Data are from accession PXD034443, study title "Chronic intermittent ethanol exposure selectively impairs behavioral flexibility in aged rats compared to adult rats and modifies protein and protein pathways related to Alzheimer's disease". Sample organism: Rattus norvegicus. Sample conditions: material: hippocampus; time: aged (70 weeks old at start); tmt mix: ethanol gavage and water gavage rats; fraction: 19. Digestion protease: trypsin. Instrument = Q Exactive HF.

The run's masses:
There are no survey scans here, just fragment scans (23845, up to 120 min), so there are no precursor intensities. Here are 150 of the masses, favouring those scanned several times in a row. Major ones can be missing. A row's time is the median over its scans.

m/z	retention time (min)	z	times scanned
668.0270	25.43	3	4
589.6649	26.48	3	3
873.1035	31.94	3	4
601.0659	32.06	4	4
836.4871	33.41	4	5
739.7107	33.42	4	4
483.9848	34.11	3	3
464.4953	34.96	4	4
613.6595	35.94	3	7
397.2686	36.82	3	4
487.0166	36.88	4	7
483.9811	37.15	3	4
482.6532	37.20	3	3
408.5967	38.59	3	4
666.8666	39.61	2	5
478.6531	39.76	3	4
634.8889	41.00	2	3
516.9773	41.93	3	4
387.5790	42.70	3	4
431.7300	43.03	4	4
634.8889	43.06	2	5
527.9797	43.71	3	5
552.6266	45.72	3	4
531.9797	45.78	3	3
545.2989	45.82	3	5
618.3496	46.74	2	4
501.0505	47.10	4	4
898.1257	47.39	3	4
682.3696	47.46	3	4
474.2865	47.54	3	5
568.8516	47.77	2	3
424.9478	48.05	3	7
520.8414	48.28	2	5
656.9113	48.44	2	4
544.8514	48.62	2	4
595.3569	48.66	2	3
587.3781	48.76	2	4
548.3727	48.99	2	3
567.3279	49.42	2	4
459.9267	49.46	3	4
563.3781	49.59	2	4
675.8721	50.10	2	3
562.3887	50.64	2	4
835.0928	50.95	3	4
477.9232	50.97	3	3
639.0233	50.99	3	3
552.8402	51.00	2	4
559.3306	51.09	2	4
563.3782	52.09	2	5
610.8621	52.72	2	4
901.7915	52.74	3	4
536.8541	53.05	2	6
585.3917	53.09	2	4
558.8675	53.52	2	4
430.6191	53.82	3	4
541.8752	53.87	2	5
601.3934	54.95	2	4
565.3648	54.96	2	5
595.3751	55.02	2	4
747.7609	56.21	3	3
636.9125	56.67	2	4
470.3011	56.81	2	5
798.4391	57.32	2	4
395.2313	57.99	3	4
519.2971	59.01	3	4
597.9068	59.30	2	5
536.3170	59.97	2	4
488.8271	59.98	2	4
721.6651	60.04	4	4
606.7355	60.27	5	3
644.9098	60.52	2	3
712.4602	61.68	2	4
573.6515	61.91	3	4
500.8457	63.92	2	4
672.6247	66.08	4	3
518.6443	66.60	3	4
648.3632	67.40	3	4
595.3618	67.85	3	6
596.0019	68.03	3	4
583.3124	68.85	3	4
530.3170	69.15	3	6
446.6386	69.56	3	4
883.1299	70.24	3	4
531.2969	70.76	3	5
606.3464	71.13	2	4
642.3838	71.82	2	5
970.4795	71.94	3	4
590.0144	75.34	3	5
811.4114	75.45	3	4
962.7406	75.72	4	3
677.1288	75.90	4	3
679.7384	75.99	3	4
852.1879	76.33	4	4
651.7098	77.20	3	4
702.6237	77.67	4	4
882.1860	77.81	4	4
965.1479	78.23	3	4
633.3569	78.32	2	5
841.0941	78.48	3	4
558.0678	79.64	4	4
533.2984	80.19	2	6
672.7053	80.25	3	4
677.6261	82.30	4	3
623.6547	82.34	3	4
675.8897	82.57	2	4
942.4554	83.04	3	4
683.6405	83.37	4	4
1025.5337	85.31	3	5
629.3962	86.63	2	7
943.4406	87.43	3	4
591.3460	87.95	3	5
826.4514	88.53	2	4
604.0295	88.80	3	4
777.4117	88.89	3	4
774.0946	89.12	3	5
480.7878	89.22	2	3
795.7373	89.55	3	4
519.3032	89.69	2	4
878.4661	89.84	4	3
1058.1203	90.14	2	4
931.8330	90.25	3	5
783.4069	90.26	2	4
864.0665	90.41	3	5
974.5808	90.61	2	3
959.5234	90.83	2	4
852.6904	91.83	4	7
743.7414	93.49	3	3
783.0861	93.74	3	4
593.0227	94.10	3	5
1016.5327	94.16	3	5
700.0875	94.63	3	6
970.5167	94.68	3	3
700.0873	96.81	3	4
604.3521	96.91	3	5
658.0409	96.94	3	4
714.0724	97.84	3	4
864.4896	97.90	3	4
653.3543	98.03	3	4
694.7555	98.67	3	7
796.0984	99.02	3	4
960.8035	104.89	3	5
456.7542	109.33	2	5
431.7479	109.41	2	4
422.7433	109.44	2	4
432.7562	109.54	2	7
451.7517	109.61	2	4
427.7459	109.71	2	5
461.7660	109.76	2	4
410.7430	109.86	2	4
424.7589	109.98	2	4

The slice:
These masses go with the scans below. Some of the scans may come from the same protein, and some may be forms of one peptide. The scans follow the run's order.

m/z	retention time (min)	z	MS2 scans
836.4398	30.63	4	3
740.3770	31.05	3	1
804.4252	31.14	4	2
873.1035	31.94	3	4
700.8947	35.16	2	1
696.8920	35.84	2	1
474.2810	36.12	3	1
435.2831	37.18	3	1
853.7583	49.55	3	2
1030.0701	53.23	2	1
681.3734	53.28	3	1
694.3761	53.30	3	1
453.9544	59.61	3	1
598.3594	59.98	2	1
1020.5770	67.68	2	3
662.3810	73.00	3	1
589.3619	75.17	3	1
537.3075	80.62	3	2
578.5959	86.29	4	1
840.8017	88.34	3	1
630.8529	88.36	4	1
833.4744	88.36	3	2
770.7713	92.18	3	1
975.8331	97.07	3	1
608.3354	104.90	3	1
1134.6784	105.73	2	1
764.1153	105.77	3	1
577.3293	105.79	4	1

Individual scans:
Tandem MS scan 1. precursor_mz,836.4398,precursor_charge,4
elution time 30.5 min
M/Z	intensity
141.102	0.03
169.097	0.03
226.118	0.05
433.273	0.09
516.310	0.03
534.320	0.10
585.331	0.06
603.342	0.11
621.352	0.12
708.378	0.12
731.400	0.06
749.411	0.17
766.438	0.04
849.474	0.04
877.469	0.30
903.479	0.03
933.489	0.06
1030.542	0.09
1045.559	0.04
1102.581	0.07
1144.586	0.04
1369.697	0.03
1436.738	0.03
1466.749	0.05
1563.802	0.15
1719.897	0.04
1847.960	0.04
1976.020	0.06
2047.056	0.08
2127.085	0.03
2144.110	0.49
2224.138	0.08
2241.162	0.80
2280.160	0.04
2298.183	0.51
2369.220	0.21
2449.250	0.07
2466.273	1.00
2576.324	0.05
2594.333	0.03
ID: [TMTpro]-QTSQQPAGPPAQQRPPPQGGPPQPGPGPQR
Assignment confidence: 99%
Source protein: Synapsin-1 (Syn1, P09951)
What each peak is: 708.378 y7, 933.489 y9, 1030.542 y10, 1144.586 y12, 1369.697 y14, 1466.749 y15, 1563.802 y16, 1719.897 y17, 1847.960 y18, 1976.020 y19, 2047.056 y20, 2144.110 y21, 2241.162 y22, 2298.183 y23, 2369.220 y24, 2466.273 y25, 2594.333 y26, 433.273 b1, 534.320 b2, 621.352 b3, 749.411 b4, 877.469 b5, 1045.559 b7, 1102.581 b8, 2127.085 y21-NH3, 2224.138 y22-NH3, 2449.250 y25-NH3, 516.310 b2-H2O, 603.342 b3-H2O, 731.400 b4-H2O, 849.474 a5, 141.102 internal-PA-CO, 169.097 internal-PA, 226.118 internal-QP

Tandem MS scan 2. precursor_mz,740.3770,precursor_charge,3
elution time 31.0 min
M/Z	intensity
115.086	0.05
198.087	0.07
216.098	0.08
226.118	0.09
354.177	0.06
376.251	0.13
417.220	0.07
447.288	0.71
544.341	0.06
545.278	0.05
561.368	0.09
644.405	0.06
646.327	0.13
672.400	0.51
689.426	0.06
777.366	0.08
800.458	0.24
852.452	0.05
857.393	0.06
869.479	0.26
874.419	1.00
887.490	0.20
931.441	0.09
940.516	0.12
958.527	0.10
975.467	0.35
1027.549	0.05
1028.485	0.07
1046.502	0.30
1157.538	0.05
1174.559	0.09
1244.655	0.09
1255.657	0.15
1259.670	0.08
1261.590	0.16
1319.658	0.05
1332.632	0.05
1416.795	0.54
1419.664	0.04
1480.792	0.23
ID: [TMTpro]-AAPQQSASQATPMTQGQGR
Assignment confidence: 99%
Source protein: Synapsin-1 (Syn1, P09951)
What each peak is: 417.220 y4, 545.278 y5, 646.327 y6, 777.366 y7, 874.419 y8, 975.467 y9, 1046.502 y10, 1174.559 y11, 1261.590 y12, 1332.632 y13, 1419.664 y14, 376.251 b1, 447.288 b2, 544.341 b3, 672.400 b4, 800.458 b5, 887.490 b6, 958.527 b7, 1244.655 b10, 857.393 y8-NH3, 1028.485 y10-H2O, 1157.538 y11-NH3, 869.479 b6-H2O, 940.516 b7-H2O, 1027.549 b8-H2O, 644.405 a4, 198.087 internal-QS-H2O, 216.098 internal-QS, 226.118 internal-PQ, 354.177 internal-PQQ

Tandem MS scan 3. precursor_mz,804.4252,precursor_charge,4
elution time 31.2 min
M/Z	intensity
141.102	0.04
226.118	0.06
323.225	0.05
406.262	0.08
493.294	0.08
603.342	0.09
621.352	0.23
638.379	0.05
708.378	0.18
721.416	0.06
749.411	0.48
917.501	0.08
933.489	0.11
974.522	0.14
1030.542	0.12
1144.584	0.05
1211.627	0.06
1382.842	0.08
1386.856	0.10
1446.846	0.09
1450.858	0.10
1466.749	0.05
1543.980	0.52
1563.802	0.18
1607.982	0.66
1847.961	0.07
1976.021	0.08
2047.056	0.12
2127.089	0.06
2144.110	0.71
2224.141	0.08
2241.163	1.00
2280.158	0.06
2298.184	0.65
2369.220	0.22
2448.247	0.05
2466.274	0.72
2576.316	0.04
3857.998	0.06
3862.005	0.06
Compared with scan 1, this peptide measures about 128.06 Da lighter. Recurring here: that scan's y18, y19, y20, y21, y22, y23, y24 and y25. Moved by the same mass: scan 1's b2 to 406.262 (b1 here), b3 to 493.294 (b2 here), b4 to 621.352 (b3 here), b5 to 749.411 (b4 here), b7 to 917.501 (b6 here).
ID: [TMTpro]-TSQQPAGPPAQQRPPPQGGPPQPGPGPQR
Assignment confidence: 99%
Source protein: Synapsin-1 (Syn1, P09951)
What each peak is: 708.378 y7, 933.489 y9, 1030.542 y10, 1144.584 y12, 1466.749 y15, 1563.802 y16, 1847.961 y18, 1976.021 y19, 2047.056 y20, 2144.110 y21, 2241.163 y22, 2298.184 y23, 2369.220 y24, 2466.274 y25, 406.262 b1, 493.294 b2, 621.352 b3, 749.411 b4, 917.501 b6, 974.522 b7, 2127.089 y21-NH3, 2224.141 y22-NH3, 603.342 b3-H2O, 721.416 a4, 226.118 internal-QP

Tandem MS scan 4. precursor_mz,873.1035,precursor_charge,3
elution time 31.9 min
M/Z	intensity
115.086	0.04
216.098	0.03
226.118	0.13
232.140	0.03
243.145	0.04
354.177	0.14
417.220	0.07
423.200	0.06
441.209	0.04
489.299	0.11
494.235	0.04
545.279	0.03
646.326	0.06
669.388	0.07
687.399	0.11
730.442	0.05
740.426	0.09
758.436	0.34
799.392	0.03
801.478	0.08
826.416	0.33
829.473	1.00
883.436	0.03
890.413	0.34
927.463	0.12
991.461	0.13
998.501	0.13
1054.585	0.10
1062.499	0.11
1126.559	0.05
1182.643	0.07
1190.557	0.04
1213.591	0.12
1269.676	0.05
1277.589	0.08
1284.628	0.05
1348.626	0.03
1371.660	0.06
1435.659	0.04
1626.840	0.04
Compared with scan 2, the neutral mass is about 398.18 Da heavier. The peaks in common include scan 2's y4, y5 and y6.
ID: [TMTpro]-PSPTAAPQQSASQATPM[Oxidation]TQGQGR
Assignment confidence: 75%
Close rivals: [TMTpro]-PSPTAAPQQSASQATP[Oxidation]MTQGQGR 20%
Source protein: Synapsin-1 (Syn1, P09951)
What each peak is (top candidate): 232.140 y2, 417.220 y4, 545.279 y5, 646.326 y6, 890.413 y8, 991.461 y9, 1062.499 y10, 1190.557 y11, 1277.589 y12, 1348.626 y13, 1435.659 y14, 489.299 b2, 687.399 b4, 758.436 b5, 829.473 b6, 1054.585 b8, 1182.643 b9, 1269.676 b10, 1626.840 b14, 826.416 y8-CH4SO, 927.463 y9-CH4SO, 998.501 y10-CH4SO, 1126.559 y11-CH4SO, 1213.591 y12-CH4SO, 1284.628 y13-CH4SO, 1371.660 y14-CH4SO, 669.388 b4-H2O, 740.426 b5-H2O, 730.442 a5, 801.478 a6, 216.098 internal-QS, 226.118 internal-PQ, 354.177 internal-PQQ, 441.209 internal-PQQS

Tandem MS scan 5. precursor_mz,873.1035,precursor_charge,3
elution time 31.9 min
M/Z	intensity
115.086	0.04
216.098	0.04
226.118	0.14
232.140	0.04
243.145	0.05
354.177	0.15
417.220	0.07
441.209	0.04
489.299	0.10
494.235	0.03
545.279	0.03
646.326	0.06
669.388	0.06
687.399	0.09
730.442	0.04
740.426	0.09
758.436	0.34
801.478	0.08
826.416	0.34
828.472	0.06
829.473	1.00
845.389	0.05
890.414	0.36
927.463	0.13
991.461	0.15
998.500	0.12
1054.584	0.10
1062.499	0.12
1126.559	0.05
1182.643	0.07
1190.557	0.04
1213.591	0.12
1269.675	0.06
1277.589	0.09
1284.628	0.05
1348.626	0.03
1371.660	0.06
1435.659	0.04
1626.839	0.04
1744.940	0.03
Against scan 2, this peptide measures about 398.18 Da heavier. Recurring here: that scan's y4, y5 and y6.
ID: [TMTpro]-PSPTAAPQQSASQATPM[Oxidation]TQGQGR
Assignment confidence: 70%
Close rivals: [TMTpro]-PSPTAAPQQSASQATP[Oxidation]MTQGQGR 30%
Source protein: Synapsin-1 (Syn1, P09951)
What each peak is (top candidate): 232.140 y2, 417.220 y4, 545.279 y5, 646.326 y6, 890.414 y8, 991.461 y9, 1062.499 y10, 1190.557 y11, 1277.589 y12, 1348.626 y13, 1435.659 y14, 489.299 b2, 687.399 b4, 758.436 b5, 829.473 b6, 1054.584 b8, 1182.643 b9, 1269.675 b10, 1626.839 b14, 826.416 y8-CH4SO, 927.463 y9-CH4SO, 998.500 y10-CH4SO, 1126.559 y11-CH4SO, 1213.591 y12-CH4SO, 1284.628 y13-CH4SO, 1371.660 y14-CH4SO, 669.388 b4-H2O, 740.426 b5-H2O, 730.442 a5, 801.478 a6, 216.098 internal-QS, 226.118 internal-PQ, 354.177 internal-PQQ, 441.209 internal-PQQS

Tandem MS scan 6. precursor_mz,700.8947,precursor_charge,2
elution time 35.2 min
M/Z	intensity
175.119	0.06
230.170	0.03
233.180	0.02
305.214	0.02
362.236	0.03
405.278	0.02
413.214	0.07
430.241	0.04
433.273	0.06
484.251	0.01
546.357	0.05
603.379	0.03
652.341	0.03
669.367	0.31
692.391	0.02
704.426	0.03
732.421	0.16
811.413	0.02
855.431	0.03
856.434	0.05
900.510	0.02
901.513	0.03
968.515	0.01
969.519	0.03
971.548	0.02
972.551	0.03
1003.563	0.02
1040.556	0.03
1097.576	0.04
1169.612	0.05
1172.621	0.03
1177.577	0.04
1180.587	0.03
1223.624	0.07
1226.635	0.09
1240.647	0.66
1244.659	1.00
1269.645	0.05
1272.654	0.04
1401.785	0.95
ID: [TMTpro]-GAIGEPAAPSAR
Assignment confidence: 99%
Source protein: Centriole, cilia and spindle-associated protein (Ccsap, A0ABK0LGN9)
What each peak is: 175.119 y1, 430.241 y4, 669.367 y7, 855.431 y9, 968.515 y10, 362.236 b1, 433.273 b2, 546.357 b3, 603.379 b4, 732.421 b5, 900.510 b7, 971.548 b8, 413.214 y4-NH3, 484.251 y5-NH3, 652.341 y7-NH3, 405.278 a2, 704.426 a5, 305.214 intact tag

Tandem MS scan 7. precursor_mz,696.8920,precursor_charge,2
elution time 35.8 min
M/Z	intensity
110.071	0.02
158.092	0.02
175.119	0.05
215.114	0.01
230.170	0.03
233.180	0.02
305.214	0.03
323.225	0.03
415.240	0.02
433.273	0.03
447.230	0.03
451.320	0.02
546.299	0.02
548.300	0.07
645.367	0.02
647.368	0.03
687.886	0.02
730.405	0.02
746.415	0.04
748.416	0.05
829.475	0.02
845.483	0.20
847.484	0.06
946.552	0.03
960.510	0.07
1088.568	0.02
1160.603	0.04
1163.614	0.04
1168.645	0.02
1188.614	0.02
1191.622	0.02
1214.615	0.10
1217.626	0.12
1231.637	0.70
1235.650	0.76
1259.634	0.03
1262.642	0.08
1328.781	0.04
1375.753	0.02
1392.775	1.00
ID: [TMTpro]-QDVTVVGSAGR
Assignment confidence: 99%
Source protein: Gfo/Idh/MocA-like oxidoreductase domain containing 1 (Gfod1, A0ABK0L8X2)
What each peak is: 175.119 y1, 447.230 y5, 546.299 y6, 645.367 y7, 746.415 y8, 845.483 y9, 960.510 y10, 433.273 b1, 548.300 b2, 647.368 b3, 748.416 b4, 847.484 b5, 946.552 b6, 158.092 y1-NH3, 215.114 y2-NH3, 730.405 b4-H2O, 829.475 b5-H2O, 687.886 p-H2O++, 1392.775 p, 305.214 intact tag

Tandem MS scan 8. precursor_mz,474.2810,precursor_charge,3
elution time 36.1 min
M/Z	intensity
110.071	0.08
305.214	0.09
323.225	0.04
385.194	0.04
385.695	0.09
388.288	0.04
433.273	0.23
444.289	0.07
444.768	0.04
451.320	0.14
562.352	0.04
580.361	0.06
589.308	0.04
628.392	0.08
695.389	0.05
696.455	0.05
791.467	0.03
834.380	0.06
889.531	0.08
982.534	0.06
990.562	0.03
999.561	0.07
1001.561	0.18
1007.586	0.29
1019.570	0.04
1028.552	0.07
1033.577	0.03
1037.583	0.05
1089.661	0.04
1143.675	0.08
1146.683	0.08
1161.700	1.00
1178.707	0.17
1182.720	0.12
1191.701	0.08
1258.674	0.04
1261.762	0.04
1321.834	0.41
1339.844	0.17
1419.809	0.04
ID: [TMTpro]-QPPVDEK[TMTpro]
Assignment confidence: 90%
Source protein: Glutathione S-transferase A6 (Gsta6, Q6AXY0)
What each peak is: 451.320 y1, 580.361 y2, 695.389 y3, 433.273 b1, 562.352 y2-H2O, 305.214 intact tag

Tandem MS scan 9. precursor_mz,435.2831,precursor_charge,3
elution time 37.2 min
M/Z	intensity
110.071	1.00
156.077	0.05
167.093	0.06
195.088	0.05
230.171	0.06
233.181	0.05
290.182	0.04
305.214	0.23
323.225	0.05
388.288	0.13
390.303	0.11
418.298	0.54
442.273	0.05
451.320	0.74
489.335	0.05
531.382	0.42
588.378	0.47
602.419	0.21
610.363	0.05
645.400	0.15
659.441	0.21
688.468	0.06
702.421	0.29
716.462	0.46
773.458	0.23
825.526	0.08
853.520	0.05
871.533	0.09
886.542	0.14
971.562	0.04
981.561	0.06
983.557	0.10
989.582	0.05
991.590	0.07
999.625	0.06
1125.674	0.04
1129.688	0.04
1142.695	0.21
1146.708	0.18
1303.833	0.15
ID: [TMTpro]-LLAGGHK[TMTpro]
Assignment confidence: 70%
Close rivals: [TMTpro]-LIAGGHK[TMTpro] 25%
Source protein: N-alpha-acetyltransferase 35, NatC auxiliary subunit (Naa35, Q6DKG0) (or a close relative)
What each peak is (top candidate): 451.320 y1, 588.378 y2, 645.400 y3, 702.421 y4, 773.458 y5, 886.542 y6, 418.298 b1, 531.382 b2, 602.419 b3, 659.441 b4, 716.462 b5, 853.520 b6, 390.303 a1, 688.468 a5, 825.526 a6, 1303.833 p, 167.093 internal-GH-CO, 195.088 internal-GH, 110.071 imm H, 305.214 intact tag

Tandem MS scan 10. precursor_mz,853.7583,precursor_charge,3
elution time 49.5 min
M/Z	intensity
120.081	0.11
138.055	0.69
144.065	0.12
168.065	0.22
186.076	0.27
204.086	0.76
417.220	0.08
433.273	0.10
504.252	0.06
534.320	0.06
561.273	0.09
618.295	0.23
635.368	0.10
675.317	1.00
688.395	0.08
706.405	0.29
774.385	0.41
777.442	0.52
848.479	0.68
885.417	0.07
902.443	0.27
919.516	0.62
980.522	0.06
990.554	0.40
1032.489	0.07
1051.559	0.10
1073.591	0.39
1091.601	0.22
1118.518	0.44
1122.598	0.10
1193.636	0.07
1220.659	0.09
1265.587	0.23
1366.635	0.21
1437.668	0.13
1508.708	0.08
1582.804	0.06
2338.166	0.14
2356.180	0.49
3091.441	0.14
ID: [TMTpro]-QTTAAAAATFSEQVGGGSGGAGR with O-linked sugar of composition HexNAc1 (+203.079 Da) (unlocalised)
Assignment confidence: 90%
Source protein: Synapsin-1 (Syn1, P09951)
What each peak is: 417.220 y5, 504.252 y6, 561.273 y7, 618.295 y8, 675.317 y9, 774.385 y10, 902.443 y11, 1118.518 y13, 1265.587 y14, 1366.635 y15, 1437.668 y16, 1508.708 y17, 433.273 b1, 534.320 b2, 635.368 b3, 706.405 b4, 777.442 b5, 848.479 b6, 919.516 b7, 990.554 b8, 1091.601 b9, 1582.804 b13, 885.417 y11-NH3, 688.395 b4-H2O, 1073.591 b9-H2O, 1220.659 b10-H2O, 138.055 oxonium HexNAc fragment, 144.065 oxonium HexNAc fragment, 168.065 oxonium HexNAc-2H2O, 186.076 oxonium HexNAc-H2O, 204.086 oxonium HexNAc, 2356.180 Y0, 120.081 imm F

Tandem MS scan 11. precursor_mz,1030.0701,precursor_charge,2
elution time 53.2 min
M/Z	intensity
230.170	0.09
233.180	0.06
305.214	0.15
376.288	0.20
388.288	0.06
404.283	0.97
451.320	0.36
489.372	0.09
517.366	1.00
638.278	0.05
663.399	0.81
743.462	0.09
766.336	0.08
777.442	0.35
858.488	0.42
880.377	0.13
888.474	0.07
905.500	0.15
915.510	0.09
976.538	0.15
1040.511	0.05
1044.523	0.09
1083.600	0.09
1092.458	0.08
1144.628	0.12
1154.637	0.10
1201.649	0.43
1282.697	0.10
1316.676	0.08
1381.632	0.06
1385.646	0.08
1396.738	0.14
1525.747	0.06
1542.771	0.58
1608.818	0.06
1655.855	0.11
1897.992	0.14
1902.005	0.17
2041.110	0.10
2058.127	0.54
ID: [TMTpro]-VIPEDGPAAQNPDK[TMTpro]
Assignment confidence: 99%
Source protein: 2-oxoglutarate dehydrogenase complex component E1 (Ogdh, Q5XI78)
What each peak is: 451.320 y1, 663.399 y3, 777.442 y4, 905.500 y5, 976.538 y6, 1144.628 y8, 1201.649 y9, 1316.676 y10, 1542.771 y12, 1655.855 y13, 404.283 b1, 517.366 b2, 743.462 b4, 858.488 b5, 915.510 b6, 1083.600 b8, 1154.637 b9, 1282.697 b10, 1396.738 b11, 1608.818 b13, 888.474 y5-NH3, 1525.747 y12-NH3, 376.288 a1, 489.372 a2, 305.214 intact tag

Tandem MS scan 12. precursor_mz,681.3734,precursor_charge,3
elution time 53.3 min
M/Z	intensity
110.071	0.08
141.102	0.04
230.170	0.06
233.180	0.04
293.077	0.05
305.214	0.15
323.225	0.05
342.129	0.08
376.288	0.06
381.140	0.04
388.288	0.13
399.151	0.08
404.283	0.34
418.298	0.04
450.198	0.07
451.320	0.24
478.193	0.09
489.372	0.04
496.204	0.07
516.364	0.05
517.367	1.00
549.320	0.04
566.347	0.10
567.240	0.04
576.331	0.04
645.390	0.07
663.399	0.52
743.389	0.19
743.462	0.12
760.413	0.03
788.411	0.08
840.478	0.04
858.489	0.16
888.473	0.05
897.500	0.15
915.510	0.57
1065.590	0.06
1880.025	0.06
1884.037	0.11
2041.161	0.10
Compared with scan 11, this peptide measures about 17.03 Da lighter. The peaks in common include that scan's b1, b2, b4, b5, b6, y1 and y3. Shifted by that mass: that scan's y4 to 760.413, y5 to 888.473.
ID: [TMTpro]-VIPEDGPAAQN[Ammonia-loss]PDK[TMTpro]
Assignment confidence: 70%
Source protein: 2-oxoglutarate dehydrogenase complex component E1 (Ogdh, Q5XI78), if the peptide is right
What each peak is: 451.320 y1, 566.347 y2, 663.399 y3, 760.413 y4, 888.473 y5, 404.283 b1, 517.367 b2, 743.462 b4, 858.489 b5, 915.510 b6, 549.320 y2-NH3, 645.390 y3-H2O, 743.389 y4-NH3, 840.478 b5-H2O, 897.500 b6-H2O, 1065.590 b8-H2O, 376.288 a1, 489.372 a2, 342.129 internal-PED, 399.151 internal-PEDG, 496.204 internal-PEDGP, 567.240 internal-PEDGPA, 305.214 intact tag

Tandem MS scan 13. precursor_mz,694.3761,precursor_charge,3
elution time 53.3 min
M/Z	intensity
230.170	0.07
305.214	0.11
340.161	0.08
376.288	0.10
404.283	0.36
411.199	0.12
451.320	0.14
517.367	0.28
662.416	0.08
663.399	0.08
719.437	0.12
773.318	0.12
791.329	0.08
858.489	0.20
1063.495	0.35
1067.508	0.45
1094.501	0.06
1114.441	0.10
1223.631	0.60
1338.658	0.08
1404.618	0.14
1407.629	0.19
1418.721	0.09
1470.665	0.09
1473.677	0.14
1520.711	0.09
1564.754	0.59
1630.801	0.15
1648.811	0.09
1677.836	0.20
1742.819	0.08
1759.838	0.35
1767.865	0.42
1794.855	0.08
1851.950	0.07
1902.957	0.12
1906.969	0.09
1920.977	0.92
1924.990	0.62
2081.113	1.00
ID: unidentified

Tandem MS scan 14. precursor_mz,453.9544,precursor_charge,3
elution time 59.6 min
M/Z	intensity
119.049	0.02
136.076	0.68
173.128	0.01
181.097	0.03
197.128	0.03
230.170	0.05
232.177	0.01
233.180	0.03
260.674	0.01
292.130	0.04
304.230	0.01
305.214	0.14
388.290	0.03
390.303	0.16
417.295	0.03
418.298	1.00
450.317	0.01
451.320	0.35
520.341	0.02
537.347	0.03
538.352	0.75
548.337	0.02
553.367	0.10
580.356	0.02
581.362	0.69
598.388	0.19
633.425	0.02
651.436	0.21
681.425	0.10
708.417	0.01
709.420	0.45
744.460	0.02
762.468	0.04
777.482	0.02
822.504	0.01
ID: [TMTpro]-LYVAASK[TMTpro]
Assignment confidence: 55%
Close rivals: [TMTpro]-IVASFSK[TMTpro] 20%
Source protein: N-alpha-acetyltransferase 35, NatC auxiliary subunit (Naa35, Q6DKG0), if the peptide is right
What each peak is (top candidate): 451.320 y1, 538.352 y2, 418.298 b1, 581.362 b2, 822.504 b5, 520.341 y2-H2O, 260.674 y2-H2O++, 762.468 y5-NH3, 390.303 a1, 553.367 a2, 136.076 imm Y, 305.214 intact tag

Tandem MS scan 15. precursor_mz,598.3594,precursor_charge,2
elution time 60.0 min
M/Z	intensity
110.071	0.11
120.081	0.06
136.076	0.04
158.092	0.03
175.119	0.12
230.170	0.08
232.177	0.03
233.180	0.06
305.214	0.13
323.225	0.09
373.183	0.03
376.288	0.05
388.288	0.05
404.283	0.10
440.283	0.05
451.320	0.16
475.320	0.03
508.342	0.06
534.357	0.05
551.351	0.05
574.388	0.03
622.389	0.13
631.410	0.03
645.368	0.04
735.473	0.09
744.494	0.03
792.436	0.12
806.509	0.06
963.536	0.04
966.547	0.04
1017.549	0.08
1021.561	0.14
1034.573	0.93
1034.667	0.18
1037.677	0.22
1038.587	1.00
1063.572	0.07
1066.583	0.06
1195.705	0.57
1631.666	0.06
ID: [TMTpro]-VFALANTR
Assignment confidence: 99%
Source protein: Leiomodin-1 (Lmod1, A0A0G2K0D3)
What each peak is: 175.119 y1, 645.368 y6, 792.436 y7, 404.283 b1, 551.351 b2, 622.389 b3, 735.473 b4, 806.509 b5, 158.092 y1-NH3, 373.183 y3-NH3, 376.288 a1, 1195.705 p, 120.081 imm F, 305.214 intact tag

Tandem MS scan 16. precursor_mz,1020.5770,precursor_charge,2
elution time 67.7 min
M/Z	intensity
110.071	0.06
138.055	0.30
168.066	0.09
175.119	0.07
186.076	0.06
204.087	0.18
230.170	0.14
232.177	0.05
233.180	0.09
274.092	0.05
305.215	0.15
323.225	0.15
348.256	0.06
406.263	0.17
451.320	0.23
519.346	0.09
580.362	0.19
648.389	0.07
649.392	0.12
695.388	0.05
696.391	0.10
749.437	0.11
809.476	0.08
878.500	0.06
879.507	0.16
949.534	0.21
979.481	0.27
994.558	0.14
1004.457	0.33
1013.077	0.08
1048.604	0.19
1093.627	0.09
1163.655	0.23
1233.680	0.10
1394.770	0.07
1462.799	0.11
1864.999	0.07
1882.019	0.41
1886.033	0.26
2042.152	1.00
ID: [TMTpro]-TIETQAVNALDEK[TMTpro]
Assignment confidence: 99%
Source protein: Leucine zipper transcription factor-like protein 1 (Lztfl1, Q562C6)
What each peak is: 451.320 y1, 580.362 y2, 695.388 y3, 879.507 y5, 1163.655 y8, 406.263 b1, 519.346 b2, 648.389 b3, 749.437 b4, 305.215 intact tag

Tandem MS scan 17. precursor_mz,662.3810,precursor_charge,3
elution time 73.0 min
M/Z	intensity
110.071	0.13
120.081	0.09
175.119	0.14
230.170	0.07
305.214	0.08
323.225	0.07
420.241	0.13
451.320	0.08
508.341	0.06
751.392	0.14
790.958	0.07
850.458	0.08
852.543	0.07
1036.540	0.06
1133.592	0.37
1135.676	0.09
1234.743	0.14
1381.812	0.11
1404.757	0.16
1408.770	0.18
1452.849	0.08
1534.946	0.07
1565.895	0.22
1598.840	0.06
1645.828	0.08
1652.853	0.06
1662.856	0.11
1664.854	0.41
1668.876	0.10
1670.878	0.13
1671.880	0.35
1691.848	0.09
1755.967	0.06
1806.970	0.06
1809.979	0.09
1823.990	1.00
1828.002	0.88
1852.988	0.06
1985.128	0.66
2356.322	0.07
ID: [TMTpro]-DK[TMTpro]PWVFAQMVR
Assignment confidence: 99%
Source protein: Synapsin-1 (Syn1, P09951)
What each peak is: 175.119 y1, 751.392 y6, 850.458 y7, 1036.540 y8, 1133.592 y9, 1565.895 y10, 420.241 b1, 852.543 b2, 1135.676 b4, 1234.743 b5, 1381.812 b6, 1452.849 b7, 790.958 b8++, 1985.128 p, 120.081 imm F, 305.214 intact tag

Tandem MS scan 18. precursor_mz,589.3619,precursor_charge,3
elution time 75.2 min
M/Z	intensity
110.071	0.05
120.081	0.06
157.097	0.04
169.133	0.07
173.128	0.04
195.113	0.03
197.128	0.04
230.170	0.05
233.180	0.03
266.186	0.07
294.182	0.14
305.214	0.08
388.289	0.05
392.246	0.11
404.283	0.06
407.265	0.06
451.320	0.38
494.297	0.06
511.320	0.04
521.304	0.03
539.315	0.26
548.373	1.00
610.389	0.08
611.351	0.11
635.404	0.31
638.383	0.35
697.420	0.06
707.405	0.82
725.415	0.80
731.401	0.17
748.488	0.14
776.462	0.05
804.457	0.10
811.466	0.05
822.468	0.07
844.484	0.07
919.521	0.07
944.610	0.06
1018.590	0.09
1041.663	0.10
ID: [TMTpro]-SFVSPPVLSPK[TMTpro]
Assignment confidence: 99%
Source protein: N-alpha-acetyltransferase 35, NatC auxiliary subunit (Naa35, Q6DKG0)
What each peak is: 451.320 y1, 548.373 y2, 635.404 y3, 748.488 y4, 944.610 y6, 1041.663 y7, 392.246 b1, 539.315 b2, 638.383 b3, 725.415 b4, 822.468 b5, 919.521 b6, 1018.590 b7, 521.304 b2-H2O, 707.405 b4-H2O, 804.457 b5-H2O, 511.320 a2, 610.389 a3, 697.420 a4, 169.133 internal-PV-CO, 195.113 internal-PP, 197.128 internal-PV, 294.182 internal-PPV, 407.265 internal-PPVL, 494.297 internal-PPVLS, 120.081 imm F, 305.214 intact tag

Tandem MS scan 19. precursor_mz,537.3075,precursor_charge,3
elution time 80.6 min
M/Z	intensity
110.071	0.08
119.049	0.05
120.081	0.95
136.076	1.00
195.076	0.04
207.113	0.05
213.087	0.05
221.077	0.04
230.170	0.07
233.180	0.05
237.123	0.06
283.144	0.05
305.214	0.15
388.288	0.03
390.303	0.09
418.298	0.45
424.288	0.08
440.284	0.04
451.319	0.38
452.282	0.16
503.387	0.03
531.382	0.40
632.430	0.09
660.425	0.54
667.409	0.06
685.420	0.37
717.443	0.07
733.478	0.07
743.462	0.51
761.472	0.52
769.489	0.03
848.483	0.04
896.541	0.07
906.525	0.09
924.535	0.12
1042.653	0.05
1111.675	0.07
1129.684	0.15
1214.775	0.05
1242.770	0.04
ID: [TMTpro]-K[TMTpro]SFASLFSD
Assignment confidence: 98%
Source protein: Synapsin-1 (Syn1, P09951) (or a close relative)
What each peak is: 221.077 y2, 1042.653 b4, 1129.684 b5, 1242.770 b6, 1111.675 b5-H2O, 1214.775 a6, 120.081 imm F, 305.214 intact tag

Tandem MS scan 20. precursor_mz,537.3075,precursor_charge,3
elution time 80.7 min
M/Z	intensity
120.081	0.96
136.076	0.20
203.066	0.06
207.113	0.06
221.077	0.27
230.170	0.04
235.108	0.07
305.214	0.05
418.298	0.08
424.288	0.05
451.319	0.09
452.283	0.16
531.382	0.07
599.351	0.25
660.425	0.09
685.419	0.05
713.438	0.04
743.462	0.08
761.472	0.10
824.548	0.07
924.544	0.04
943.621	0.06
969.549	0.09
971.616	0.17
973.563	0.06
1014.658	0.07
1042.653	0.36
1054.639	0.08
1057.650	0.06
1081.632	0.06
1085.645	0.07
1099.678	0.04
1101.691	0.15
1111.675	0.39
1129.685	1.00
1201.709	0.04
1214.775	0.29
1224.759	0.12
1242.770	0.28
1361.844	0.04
The same precursor as scan 19 and at about the same time. The peaks in common include scan 19's b4, b5, b6 and y2.
ID: [TMTpro]-K[TMTpro]SFASLFSD
Assignment confidence: 99%
Source protein: Synapsin-1 (Syn1, P09951) (or a close relative)
What each peak is: 221.077 y2, 824.548 b2, 971.616 b3, 1042.653 b4, 1129.685 b5, 1242.770 b6, 203.066 y2-H2O, 1111.675 b5-H2O, 1224.759 b6-H2O, 943.621 a3, 1014.658 a4, 1101.691 a5, 1214.775 a6, 207.113 internal-SF-CO, 235.108 internal-SF, 120.081 imm F, 305.214 intact tag

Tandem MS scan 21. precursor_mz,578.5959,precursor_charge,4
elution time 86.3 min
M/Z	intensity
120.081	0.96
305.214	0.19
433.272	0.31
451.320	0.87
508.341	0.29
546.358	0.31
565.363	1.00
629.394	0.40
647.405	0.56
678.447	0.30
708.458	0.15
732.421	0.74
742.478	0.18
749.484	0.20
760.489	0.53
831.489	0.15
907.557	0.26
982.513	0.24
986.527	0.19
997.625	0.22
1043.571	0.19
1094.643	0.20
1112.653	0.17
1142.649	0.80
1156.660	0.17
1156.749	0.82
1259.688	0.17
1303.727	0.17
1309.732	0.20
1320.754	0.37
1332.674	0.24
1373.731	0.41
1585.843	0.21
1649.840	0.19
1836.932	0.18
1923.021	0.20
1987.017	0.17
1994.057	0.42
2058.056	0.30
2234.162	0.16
ID: [TMTpro]-QLTIFNTQAQIAIGGK[TMTpro]
Assignment confidence: 99%
Source protein: Neurexin-3 (Nrxn3, Q07310)
What each peak is: 451.320 y1, 508.341 y2, 565.363 y3, 678.447 y4, 749.484 y5, 433.272 b1, 546.358 b2, 647.405 b3, 760.489 b4, 907.557 b5, 629.394 b3-H2O, 742.478 b4-H2O, 1303.727 b9-H2O, 120.081 imm F, 305.214 intact tag

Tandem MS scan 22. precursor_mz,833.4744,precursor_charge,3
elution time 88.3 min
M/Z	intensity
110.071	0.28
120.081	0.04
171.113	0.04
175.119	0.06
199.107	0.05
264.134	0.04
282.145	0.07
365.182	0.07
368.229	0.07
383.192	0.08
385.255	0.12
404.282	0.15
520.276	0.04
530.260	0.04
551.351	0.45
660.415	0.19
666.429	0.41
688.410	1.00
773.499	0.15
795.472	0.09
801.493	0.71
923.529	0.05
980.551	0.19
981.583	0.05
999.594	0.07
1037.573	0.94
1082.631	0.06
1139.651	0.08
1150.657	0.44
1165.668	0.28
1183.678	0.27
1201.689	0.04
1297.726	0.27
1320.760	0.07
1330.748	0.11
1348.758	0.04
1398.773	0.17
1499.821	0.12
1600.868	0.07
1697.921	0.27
ID: [TMTpro]-VFHLPTTTFIGGQEPALPLR
Assignment confidence: 99%
Source protein: 2-oxoglutarate dehydrogenase complex component E1 (Ogdh, Q5XI78)
What each peak is: 175.119 y1, 385.255 y3, 666.429 y6, 795.472 y7, 923.529 y8, 980.551 y9, 1037.573 y10, 1150.657 y11, 1297.726 y12, 1398.773 y13, 1499.821 y14, 1600.868 y15, 1697.921 y16, 404.282 b1, 551.351 b2, 688.410 b3, 801.493 b4, 999.594 b6, 1201.689 b8, 1348.758 b9, 368.229 y3-NH3, 981.583 b6-H2O, 1082.631 b7-H2O, 1183.678 b8-H2O, 1330.748 b9-H2O, 660.415 a3, 773.499 a4, 1320.760 a9, 171.113 internal-IG, 199.107 internal-PT, 110.071 imm H, 120.081 imm F

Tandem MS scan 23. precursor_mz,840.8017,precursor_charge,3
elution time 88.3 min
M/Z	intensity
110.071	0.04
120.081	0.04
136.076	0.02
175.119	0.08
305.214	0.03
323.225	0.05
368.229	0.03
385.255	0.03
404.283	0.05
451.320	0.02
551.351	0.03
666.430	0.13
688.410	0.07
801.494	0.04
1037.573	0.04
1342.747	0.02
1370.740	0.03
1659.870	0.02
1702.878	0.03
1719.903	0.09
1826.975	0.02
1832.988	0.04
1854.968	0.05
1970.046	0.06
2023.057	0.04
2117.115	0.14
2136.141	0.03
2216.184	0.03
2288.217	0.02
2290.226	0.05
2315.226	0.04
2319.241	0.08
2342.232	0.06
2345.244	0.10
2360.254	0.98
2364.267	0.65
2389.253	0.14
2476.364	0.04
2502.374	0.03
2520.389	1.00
ID: no reliable match

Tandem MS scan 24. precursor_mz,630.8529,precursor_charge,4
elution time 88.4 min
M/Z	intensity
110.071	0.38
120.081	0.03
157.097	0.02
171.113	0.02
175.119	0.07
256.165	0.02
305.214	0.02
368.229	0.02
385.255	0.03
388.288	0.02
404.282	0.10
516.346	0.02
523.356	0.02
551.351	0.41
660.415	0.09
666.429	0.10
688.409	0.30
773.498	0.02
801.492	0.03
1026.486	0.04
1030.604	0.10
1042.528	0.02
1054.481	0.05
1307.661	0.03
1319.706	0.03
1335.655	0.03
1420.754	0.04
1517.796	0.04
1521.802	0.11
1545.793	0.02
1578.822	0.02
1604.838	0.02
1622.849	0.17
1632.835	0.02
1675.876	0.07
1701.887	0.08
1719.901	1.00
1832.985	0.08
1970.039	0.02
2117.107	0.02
Relative to scan 22, the neutral mass is about 21.98 Da heavier. Recurring here: that scan's b1, b2, b3, b4, y1, y3 and y6. Shifted by that mass: scan 22's y12 to 1319.706, y13 to 1420.754, y14 to 1521.802, y15 to 1622.849, y16 to 1719.901.
ID: [TMTpro]-VFHLPTTTFIGGQEPALPLR, carrying a sodium ion in place of a proton (+21.982 Da) at an undetermined site
Assignment confidence: 90%
Source protein: 2-oxoglutarate dehydrogenase complex component E1 (Ogdh, Q5XI78)
What each peak is: 175.119 y1, 385.255 y3, 666.429 y6, 1319.706 y12, 1420.754 y13, 1521.802 y14, 1622.849 y15, 1719.901 y16, 1832.985 y17, 1970.039 y18, 2117.107 y19, 404.282 b1, 551.351 b2, 688.409 b3, 801.492 b4, 368.229 y3-NH3, 1042.528 y10-NH3, 1604.838 y15-H2O, 1701.887 y16-H2O, 523.356 a2, 660.415 a3, 773.498 a4, 171.113 internal-IG, 110.071 imm H, 120.081 imm F, 305.214 intact tag

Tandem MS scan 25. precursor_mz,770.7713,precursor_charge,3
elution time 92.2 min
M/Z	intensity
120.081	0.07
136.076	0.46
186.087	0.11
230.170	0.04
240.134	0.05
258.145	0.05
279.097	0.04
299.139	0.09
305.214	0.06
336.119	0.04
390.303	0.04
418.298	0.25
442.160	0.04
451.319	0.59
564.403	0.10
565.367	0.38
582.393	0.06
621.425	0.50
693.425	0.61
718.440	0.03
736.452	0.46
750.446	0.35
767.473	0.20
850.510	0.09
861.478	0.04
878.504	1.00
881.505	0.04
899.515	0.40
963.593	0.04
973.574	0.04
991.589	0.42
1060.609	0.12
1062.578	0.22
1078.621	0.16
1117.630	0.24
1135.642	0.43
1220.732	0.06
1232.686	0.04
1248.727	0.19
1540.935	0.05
ID: [TMTpro]-LFQGQLSGLYYDGLK[TMTpro]
Assignment confidence: 99%
Source protein: Neurexin-3 (Nrxn3, Q07310)
What each peak is: 451.319 y1, 564.403 y2, 621.425 y3, 736.452 y4, 899.515 y5, 1062.578 y6, 1232.686 y8, 418.298 b1, 565.367 b2, 693.425 b3, 750.446 b4, 878.504 b5, 991.589 b6, 1078.621 b7, 1135.642 b8, 1248.727 b9, 718.440 y4-H2O, 881.505 y5-H2O, 861.478 b5-NH3, 973.574 b6-H2O, 1060.609 b7-H2O, 1117.630 b8-H2O, 390.303 a1, 850.510 a5, 963.593 a6, 1220.732 a9, 186.087 internal-QG, 240.134 internal-LSG-H2O, 258.145 internal-LSG, 279.097 internal-YD, 336.119 internal-YDG, 442.160 internal-YYD, 120.081 imm F, 136.076 imm Y, 305.214 intact tag

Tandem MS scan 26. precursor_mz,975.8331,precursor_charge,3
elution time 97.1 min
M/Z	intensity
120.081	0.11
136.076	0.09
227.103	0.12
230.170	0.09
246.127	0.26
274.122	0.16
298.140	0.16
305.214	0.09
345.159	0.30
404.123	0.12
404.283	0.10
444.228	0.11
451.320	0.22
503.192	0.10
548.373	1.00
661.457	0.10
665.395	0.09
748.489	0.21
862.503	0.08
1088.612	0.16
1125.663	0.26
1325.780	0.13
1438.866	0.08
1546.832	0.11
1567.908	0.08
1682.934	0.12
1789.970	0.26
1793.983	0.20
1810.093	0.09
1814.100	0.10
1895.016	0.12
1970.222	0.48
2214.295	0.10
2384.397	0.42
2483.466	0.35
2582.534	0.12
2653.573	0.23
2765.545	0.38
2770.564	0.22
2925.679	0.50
ID: C[Carbamidomethyl]ENVATLDPINFETPEAYISLPK[TMTpro]
Assignment confidence: 90%
Source protein: Neurexin-3 (Nrxn3, Q07310)
What each peak is: 451.320 y1, 548.373 y2, 661.457 y3, 748.489 y4, 404.123 b3, 503.192 b4, 298.140 internal-PEA, 120.081 imm F, 136.076 imm Y, 305.214 intact tag

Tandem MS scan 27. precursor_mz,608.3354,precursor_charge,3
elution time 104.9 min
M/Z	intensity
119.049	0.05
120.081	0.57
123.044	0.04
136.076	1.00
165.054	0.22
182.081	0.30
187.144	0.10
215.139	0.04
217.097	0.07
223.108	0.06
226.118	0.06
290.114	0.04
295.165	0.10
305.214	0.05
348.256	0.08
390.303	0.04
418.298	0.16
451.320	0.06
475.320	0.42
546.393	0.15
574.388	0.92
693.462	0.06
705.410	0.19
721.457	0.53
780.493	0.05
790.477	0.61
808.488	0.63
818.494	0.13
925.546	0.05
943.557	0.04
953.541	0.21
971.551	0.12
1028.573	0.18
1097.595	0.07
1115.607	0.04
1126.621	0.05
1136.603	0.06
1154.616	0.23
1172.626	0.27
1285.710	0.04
ID: [TMTpro]-IGVFSYGSGLAATLY
Assignment confidence: 99%
Source protein: Hydroxymethylglutaryl-CoA synthase, cytoplasmic (Hmgcs1, P17425)
What each peak is: 182.081 y1, 295.165 y2, 418.298 b1, 475.320 b2, 574.388 b3, 721.457 b4, 808.488 b5, 971.551 b6, 1028.573 b7, 1115.607 b8, 1172.626 b9, 1285.710 b10, 790.477 b5-H2O, 953.541 b6-H2O, 1097.595 b8-H2O, 1154.616 b9-H2O, 390.303 a1, 546.393 a3, 693.462 a4, 780.493 a5, 943.557 a6, 187.144 internal-TL-CO, 215.139 internal-TL, 120.081 imm F, 136.076 imm Y, 305.214 intact tag

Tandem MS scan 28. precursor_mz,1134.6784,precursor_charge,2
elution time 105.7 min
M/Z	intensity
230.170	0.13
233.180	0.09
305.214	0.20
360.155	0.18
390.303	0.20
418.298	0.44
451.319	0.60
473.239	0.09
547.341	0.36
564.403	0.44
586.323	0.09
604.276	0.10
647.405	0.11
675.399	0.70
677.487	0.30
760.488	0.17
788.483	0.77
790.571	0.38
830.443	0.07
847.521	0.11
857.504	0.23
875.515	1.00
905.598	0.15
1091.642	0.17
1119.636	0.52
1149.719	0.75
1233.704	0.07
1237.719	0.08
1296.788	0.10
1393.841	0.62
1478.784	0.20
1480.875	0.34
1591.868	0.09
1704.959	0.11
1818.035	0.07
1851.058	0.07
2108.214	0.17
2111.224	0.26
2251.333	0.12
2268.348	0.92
ID: [TMTpro]-IEQLSPFPFDLLLK[TMTpro]
Assignment confidence: 99%
Source protein: 2-oxoglutarate dehydrogenase complex component E1 (Ogdh, Q5XI78)
What each peak is: 451.319 y1, 564.403 y2, 677.487 y3, 790.571 y4, 905.598 y5, 1149.719 y7, 1296.788 y8, 1393.841 y9, 1480.875 y10, 1851.058 y13, 418.298 b1, 547.341 b2, 675.399 b3, 788.483 b4, 875.515 b5, 1119.636 b7, 1478.784 b10, 1591.868 b11, 1704.959 b12, 1818.035 b13, 857.504 b5-H2O, 390.303 a1, 647.405 a3, 760.488 a4, 847.521 a5, 1091.642 a7, 2268.348 p, 360.155 internal-PFD, 473.239 internal-PFDL, 586.323 internal-PFDLL, 604.276 internal-PFPFD, 305.214 intact tag

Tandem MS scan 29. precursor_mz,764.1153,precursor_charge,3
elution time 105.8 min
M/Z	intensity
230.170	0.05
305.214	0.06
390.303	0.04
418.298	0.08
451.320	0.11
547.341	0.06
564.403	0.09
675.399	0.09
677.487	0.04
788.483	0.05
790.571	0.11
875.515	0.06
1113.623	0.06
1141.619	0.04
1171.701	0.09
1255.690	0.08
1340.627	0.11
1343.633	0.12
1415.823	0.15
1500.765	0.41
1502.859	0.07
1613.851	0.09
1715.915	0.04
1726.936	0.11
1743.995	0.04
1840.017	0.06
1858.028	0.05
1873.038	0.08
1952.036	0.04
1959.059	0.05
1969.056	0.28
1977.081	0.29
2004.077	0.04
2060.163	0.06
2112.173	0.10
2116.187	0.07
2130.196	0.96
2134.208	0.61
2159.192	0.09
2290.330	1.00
Compared with scan 28, the neutral mass is about 21.98 Da heavier. Shared peaks include scan 28's b2, b3, b4, b5, y1, y2, y3 and y4. Moved by the same mass: that scan's b10 to 1500.765, b11 to 1613.851, b12 to 1726.936, b13 to 1840.017, y7 to 1171.701.
ID: [TMTpro]-IEQLSPFPFDLLLK[TMTpro] with a sodium ion in place of a proton (+21.982 Da) (unlocalised)
Assignment confidence: 90%
Source protein: 2-oxoglutarate dehydrogenase complex component E1 (Ogdh, Q5XI78)
What each peak is: 451.320 y1, 564.403 y2, 677.487 y3, 790.571 y4, 1171.701 y7, 1415.823 y9, 1502.859 y10, 1743.995 y12, 1873.038 y13, 418.298 b1, 547.341 b2, 675.399 b3, 788.483 b4, 875.515 b5, 1500.765 b10, 1613.851 b11, 1726.936 b12, 1840.017 b13, 390.303 a1, 2290.330 p, 305.214 intact tag

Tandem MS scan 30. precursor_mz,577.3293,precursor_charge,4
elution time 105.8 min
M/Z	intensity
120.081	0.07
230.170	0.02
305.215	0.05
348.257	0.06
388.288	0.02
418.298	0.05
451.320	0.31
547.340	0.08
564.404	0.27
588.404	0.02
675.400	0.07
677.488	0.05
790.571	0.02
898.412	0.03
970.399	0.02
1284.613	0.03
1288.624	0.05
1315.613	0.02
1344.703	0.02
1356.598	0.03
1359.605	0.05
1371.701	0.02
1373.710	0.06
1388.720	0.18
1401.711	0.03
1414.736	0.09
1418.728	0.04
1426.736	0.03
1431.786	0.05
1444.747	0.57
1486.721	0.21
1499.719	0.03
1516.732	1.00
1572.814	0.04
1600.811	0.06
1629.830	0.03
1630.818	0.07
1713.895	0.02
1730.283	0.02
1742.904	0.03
Compared with scan 28, the neutral mass is about 37.95 Da heavier. Recurring here: that scan's b1, b2, b3, y1, y2, y3 and y4. Moved by the same mass: that scan's b10 to 1516.732, b11 to 1629.830, b12 to 1742.904, y9 to 1431.786.
ID: [TMTpro]-IEQLSPFPFDLLLK[TMTpro] plus a calcium ion in place of two protons (+37.947 Da), site not determined
Assignment confidence: 90%
Source protein: 2-oxoglutarate dehydrogenase complex component E1 (Ogdh, Q5XI78)
What each peak is: 451.320 y1, 564.404 y2, 677.488 y3, 790.571 y4, 1431.786 y9, 418.298 b1, 547.340 b2, 675.400 b3, 1516.732 b10, 1629.830 b11, 1742.904 b12, 120.081 imm F, 305.215 intact tag

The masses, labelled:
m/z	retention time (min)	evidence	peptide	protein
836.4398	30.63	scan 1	[TMTpro]-QTSQQPAGPPAQQRPPPQGGPPQPGPGPQR	Syn1
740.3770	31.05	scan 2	[TMTpro]-AAPQQSASQATPMTQGQGR	Syn1
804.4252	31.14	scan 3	[TMTpro]-TSQQPAGPPAQQRPPPQGGPPQPGPGPQR	Syn1
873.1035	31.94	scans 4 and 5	[TMTpro]-PSPTAAPQQSASQATPM[Oxidation]TQGQGR (site uncertain)	Syn1
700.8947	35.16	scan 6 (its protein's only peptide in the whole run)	[TMTpro]-GAIGEPAAPSAR	Ccsap (rests on one peptide)
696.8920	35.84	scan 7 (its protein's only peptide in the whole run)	[TMTpro]-QDVTVVGSAGR	Gfod1 (rests on one peptide)
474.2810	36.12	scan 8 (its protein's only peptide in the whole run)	[TMTpro]-QPPVDEK[TMTpro]	Gsta6 (rests on one peptide)
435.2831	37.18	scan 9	[TMTpro]-LLAGGHK[TMTpro] (I or L uncertain)	Naa35 (or a close relative)
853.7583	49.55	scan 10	[TMTpro]-QTTAAAAATFSEQVGGGSGGAGR + O-linked sugar of composition HexNAc1 (+203.079 Da) (site open)	Syn1
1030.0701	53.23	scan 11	[TMTpro]-VIPEDGPAAQNPDK[TMTpro]	Ogdh
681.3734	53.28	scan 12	[TMTpro]-VIPEDGPAAQN[Ammonia-loss]PDK[TMTpro] (uncertain)	Ogdh, if the peptide is right
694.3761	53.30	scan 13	not assigned	-
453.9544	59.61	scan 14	[TMTpro]-LYVAASK[TMTpro] (uncertain)	Naa35, if the peptide is right
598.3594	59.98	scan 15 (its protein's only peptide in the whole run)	[TMTpro]-VFALANTR	Lmod1 (rests on one peptide)
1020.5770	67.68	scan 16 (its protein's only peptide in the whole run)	[TMTpro]-TIETQAVNALDEK[TMTpro]	Lztfl1 (rests on one peptide)
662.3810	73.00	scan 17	[TMTpro]-DK[TMTpro]PWVFAQMVR	Syn1
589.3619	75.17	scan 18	[TMTpro]-SFVSPPVLSPK[TMTpro]	Naa35
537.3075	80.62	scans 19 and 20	[TMTpro]-K[TMTpro]SFASLFSD	Syn1 (or a close relative)
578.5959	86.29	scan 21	[TMTpro]-QLTIFNTQAQIAIGGK[TMTpro]	Nrxn3
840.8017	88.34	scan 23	not assigned	-
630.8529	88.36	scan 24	[TMTpro]-VFHLPTTTFIGGQEPALPLR, carrying a sodium ion in place of a proton (+21.982 Da) at an undetermined site	Ogdh
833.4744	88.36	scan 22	[TMTpro]-VFHLPTTTFIGGQEPALPLR	Ogdh
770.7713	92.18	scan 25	[TMTpro]-LFQGQLSGLYYDGLK[TMTpro]	Nrxn3
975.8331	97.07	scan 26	C[Carbamidomethyl]ENVATLDPINFETPEAYISLPK[TMTpro]	Nrxn3
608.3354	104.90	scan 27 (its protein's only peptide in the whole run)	[TMTpro]-IGVFSYGSGLAATLY	Hmgcs1 (rests on one peptide)
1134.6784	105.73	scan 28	[TMTpro]-IEQLSPFPFDLLLK[TMTpro]	Ogdh
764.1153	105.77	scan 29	[TMTpro]-IEQLSPFPFDLLLK[TMTpro] plus a sodium ion in place of a proton (+21.982 Da), site not determined	Ogdh
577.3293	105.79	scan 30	[TMTpro]-IEQLSPFPFDLLLK[TMTpro] with a calcium ion in place of two protons (+37.947 Da); the site is not settled	Ogdh

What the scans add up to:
- Scans 1, 2, 3, 4, 5, 10, 17, 19 and 20: 7 peptides of Synapsin-1 (Syn1, P09951). These scans cover residues 86-108, 224-234, 445-474, 507-529 and 696-704 of its 704 residues. 1 of the peptides could also come from a close relative.
- Scans 9 and 18: 2 peptides of N-alpha-acetyltransferase 35, NatC auxiliary subunit (Naa35, Q6DKG0). These scans cover residues 398-408 and 696-702 of its 725 residues. 1 of the peptides could also come from a close relative. Scan 14 may belong here too.
- Scans 11, 22, 24, 28, 29 and 30: 3 peptides of 2-oxoglutarate dehydrogenase complex component E1 (Ogdh, Q5XI78). These scans cover residues 185-204, 884-897 and 930-943 of its 1023 residues. Scan 12 may belong here too.
- Scans 21, 25 and 26: 3 peptides of Neurexin-3 (Nrxn3, Q07310). These scans cover residues 444-466, 1242-1257 and 1262-1276 of its 1578 residues.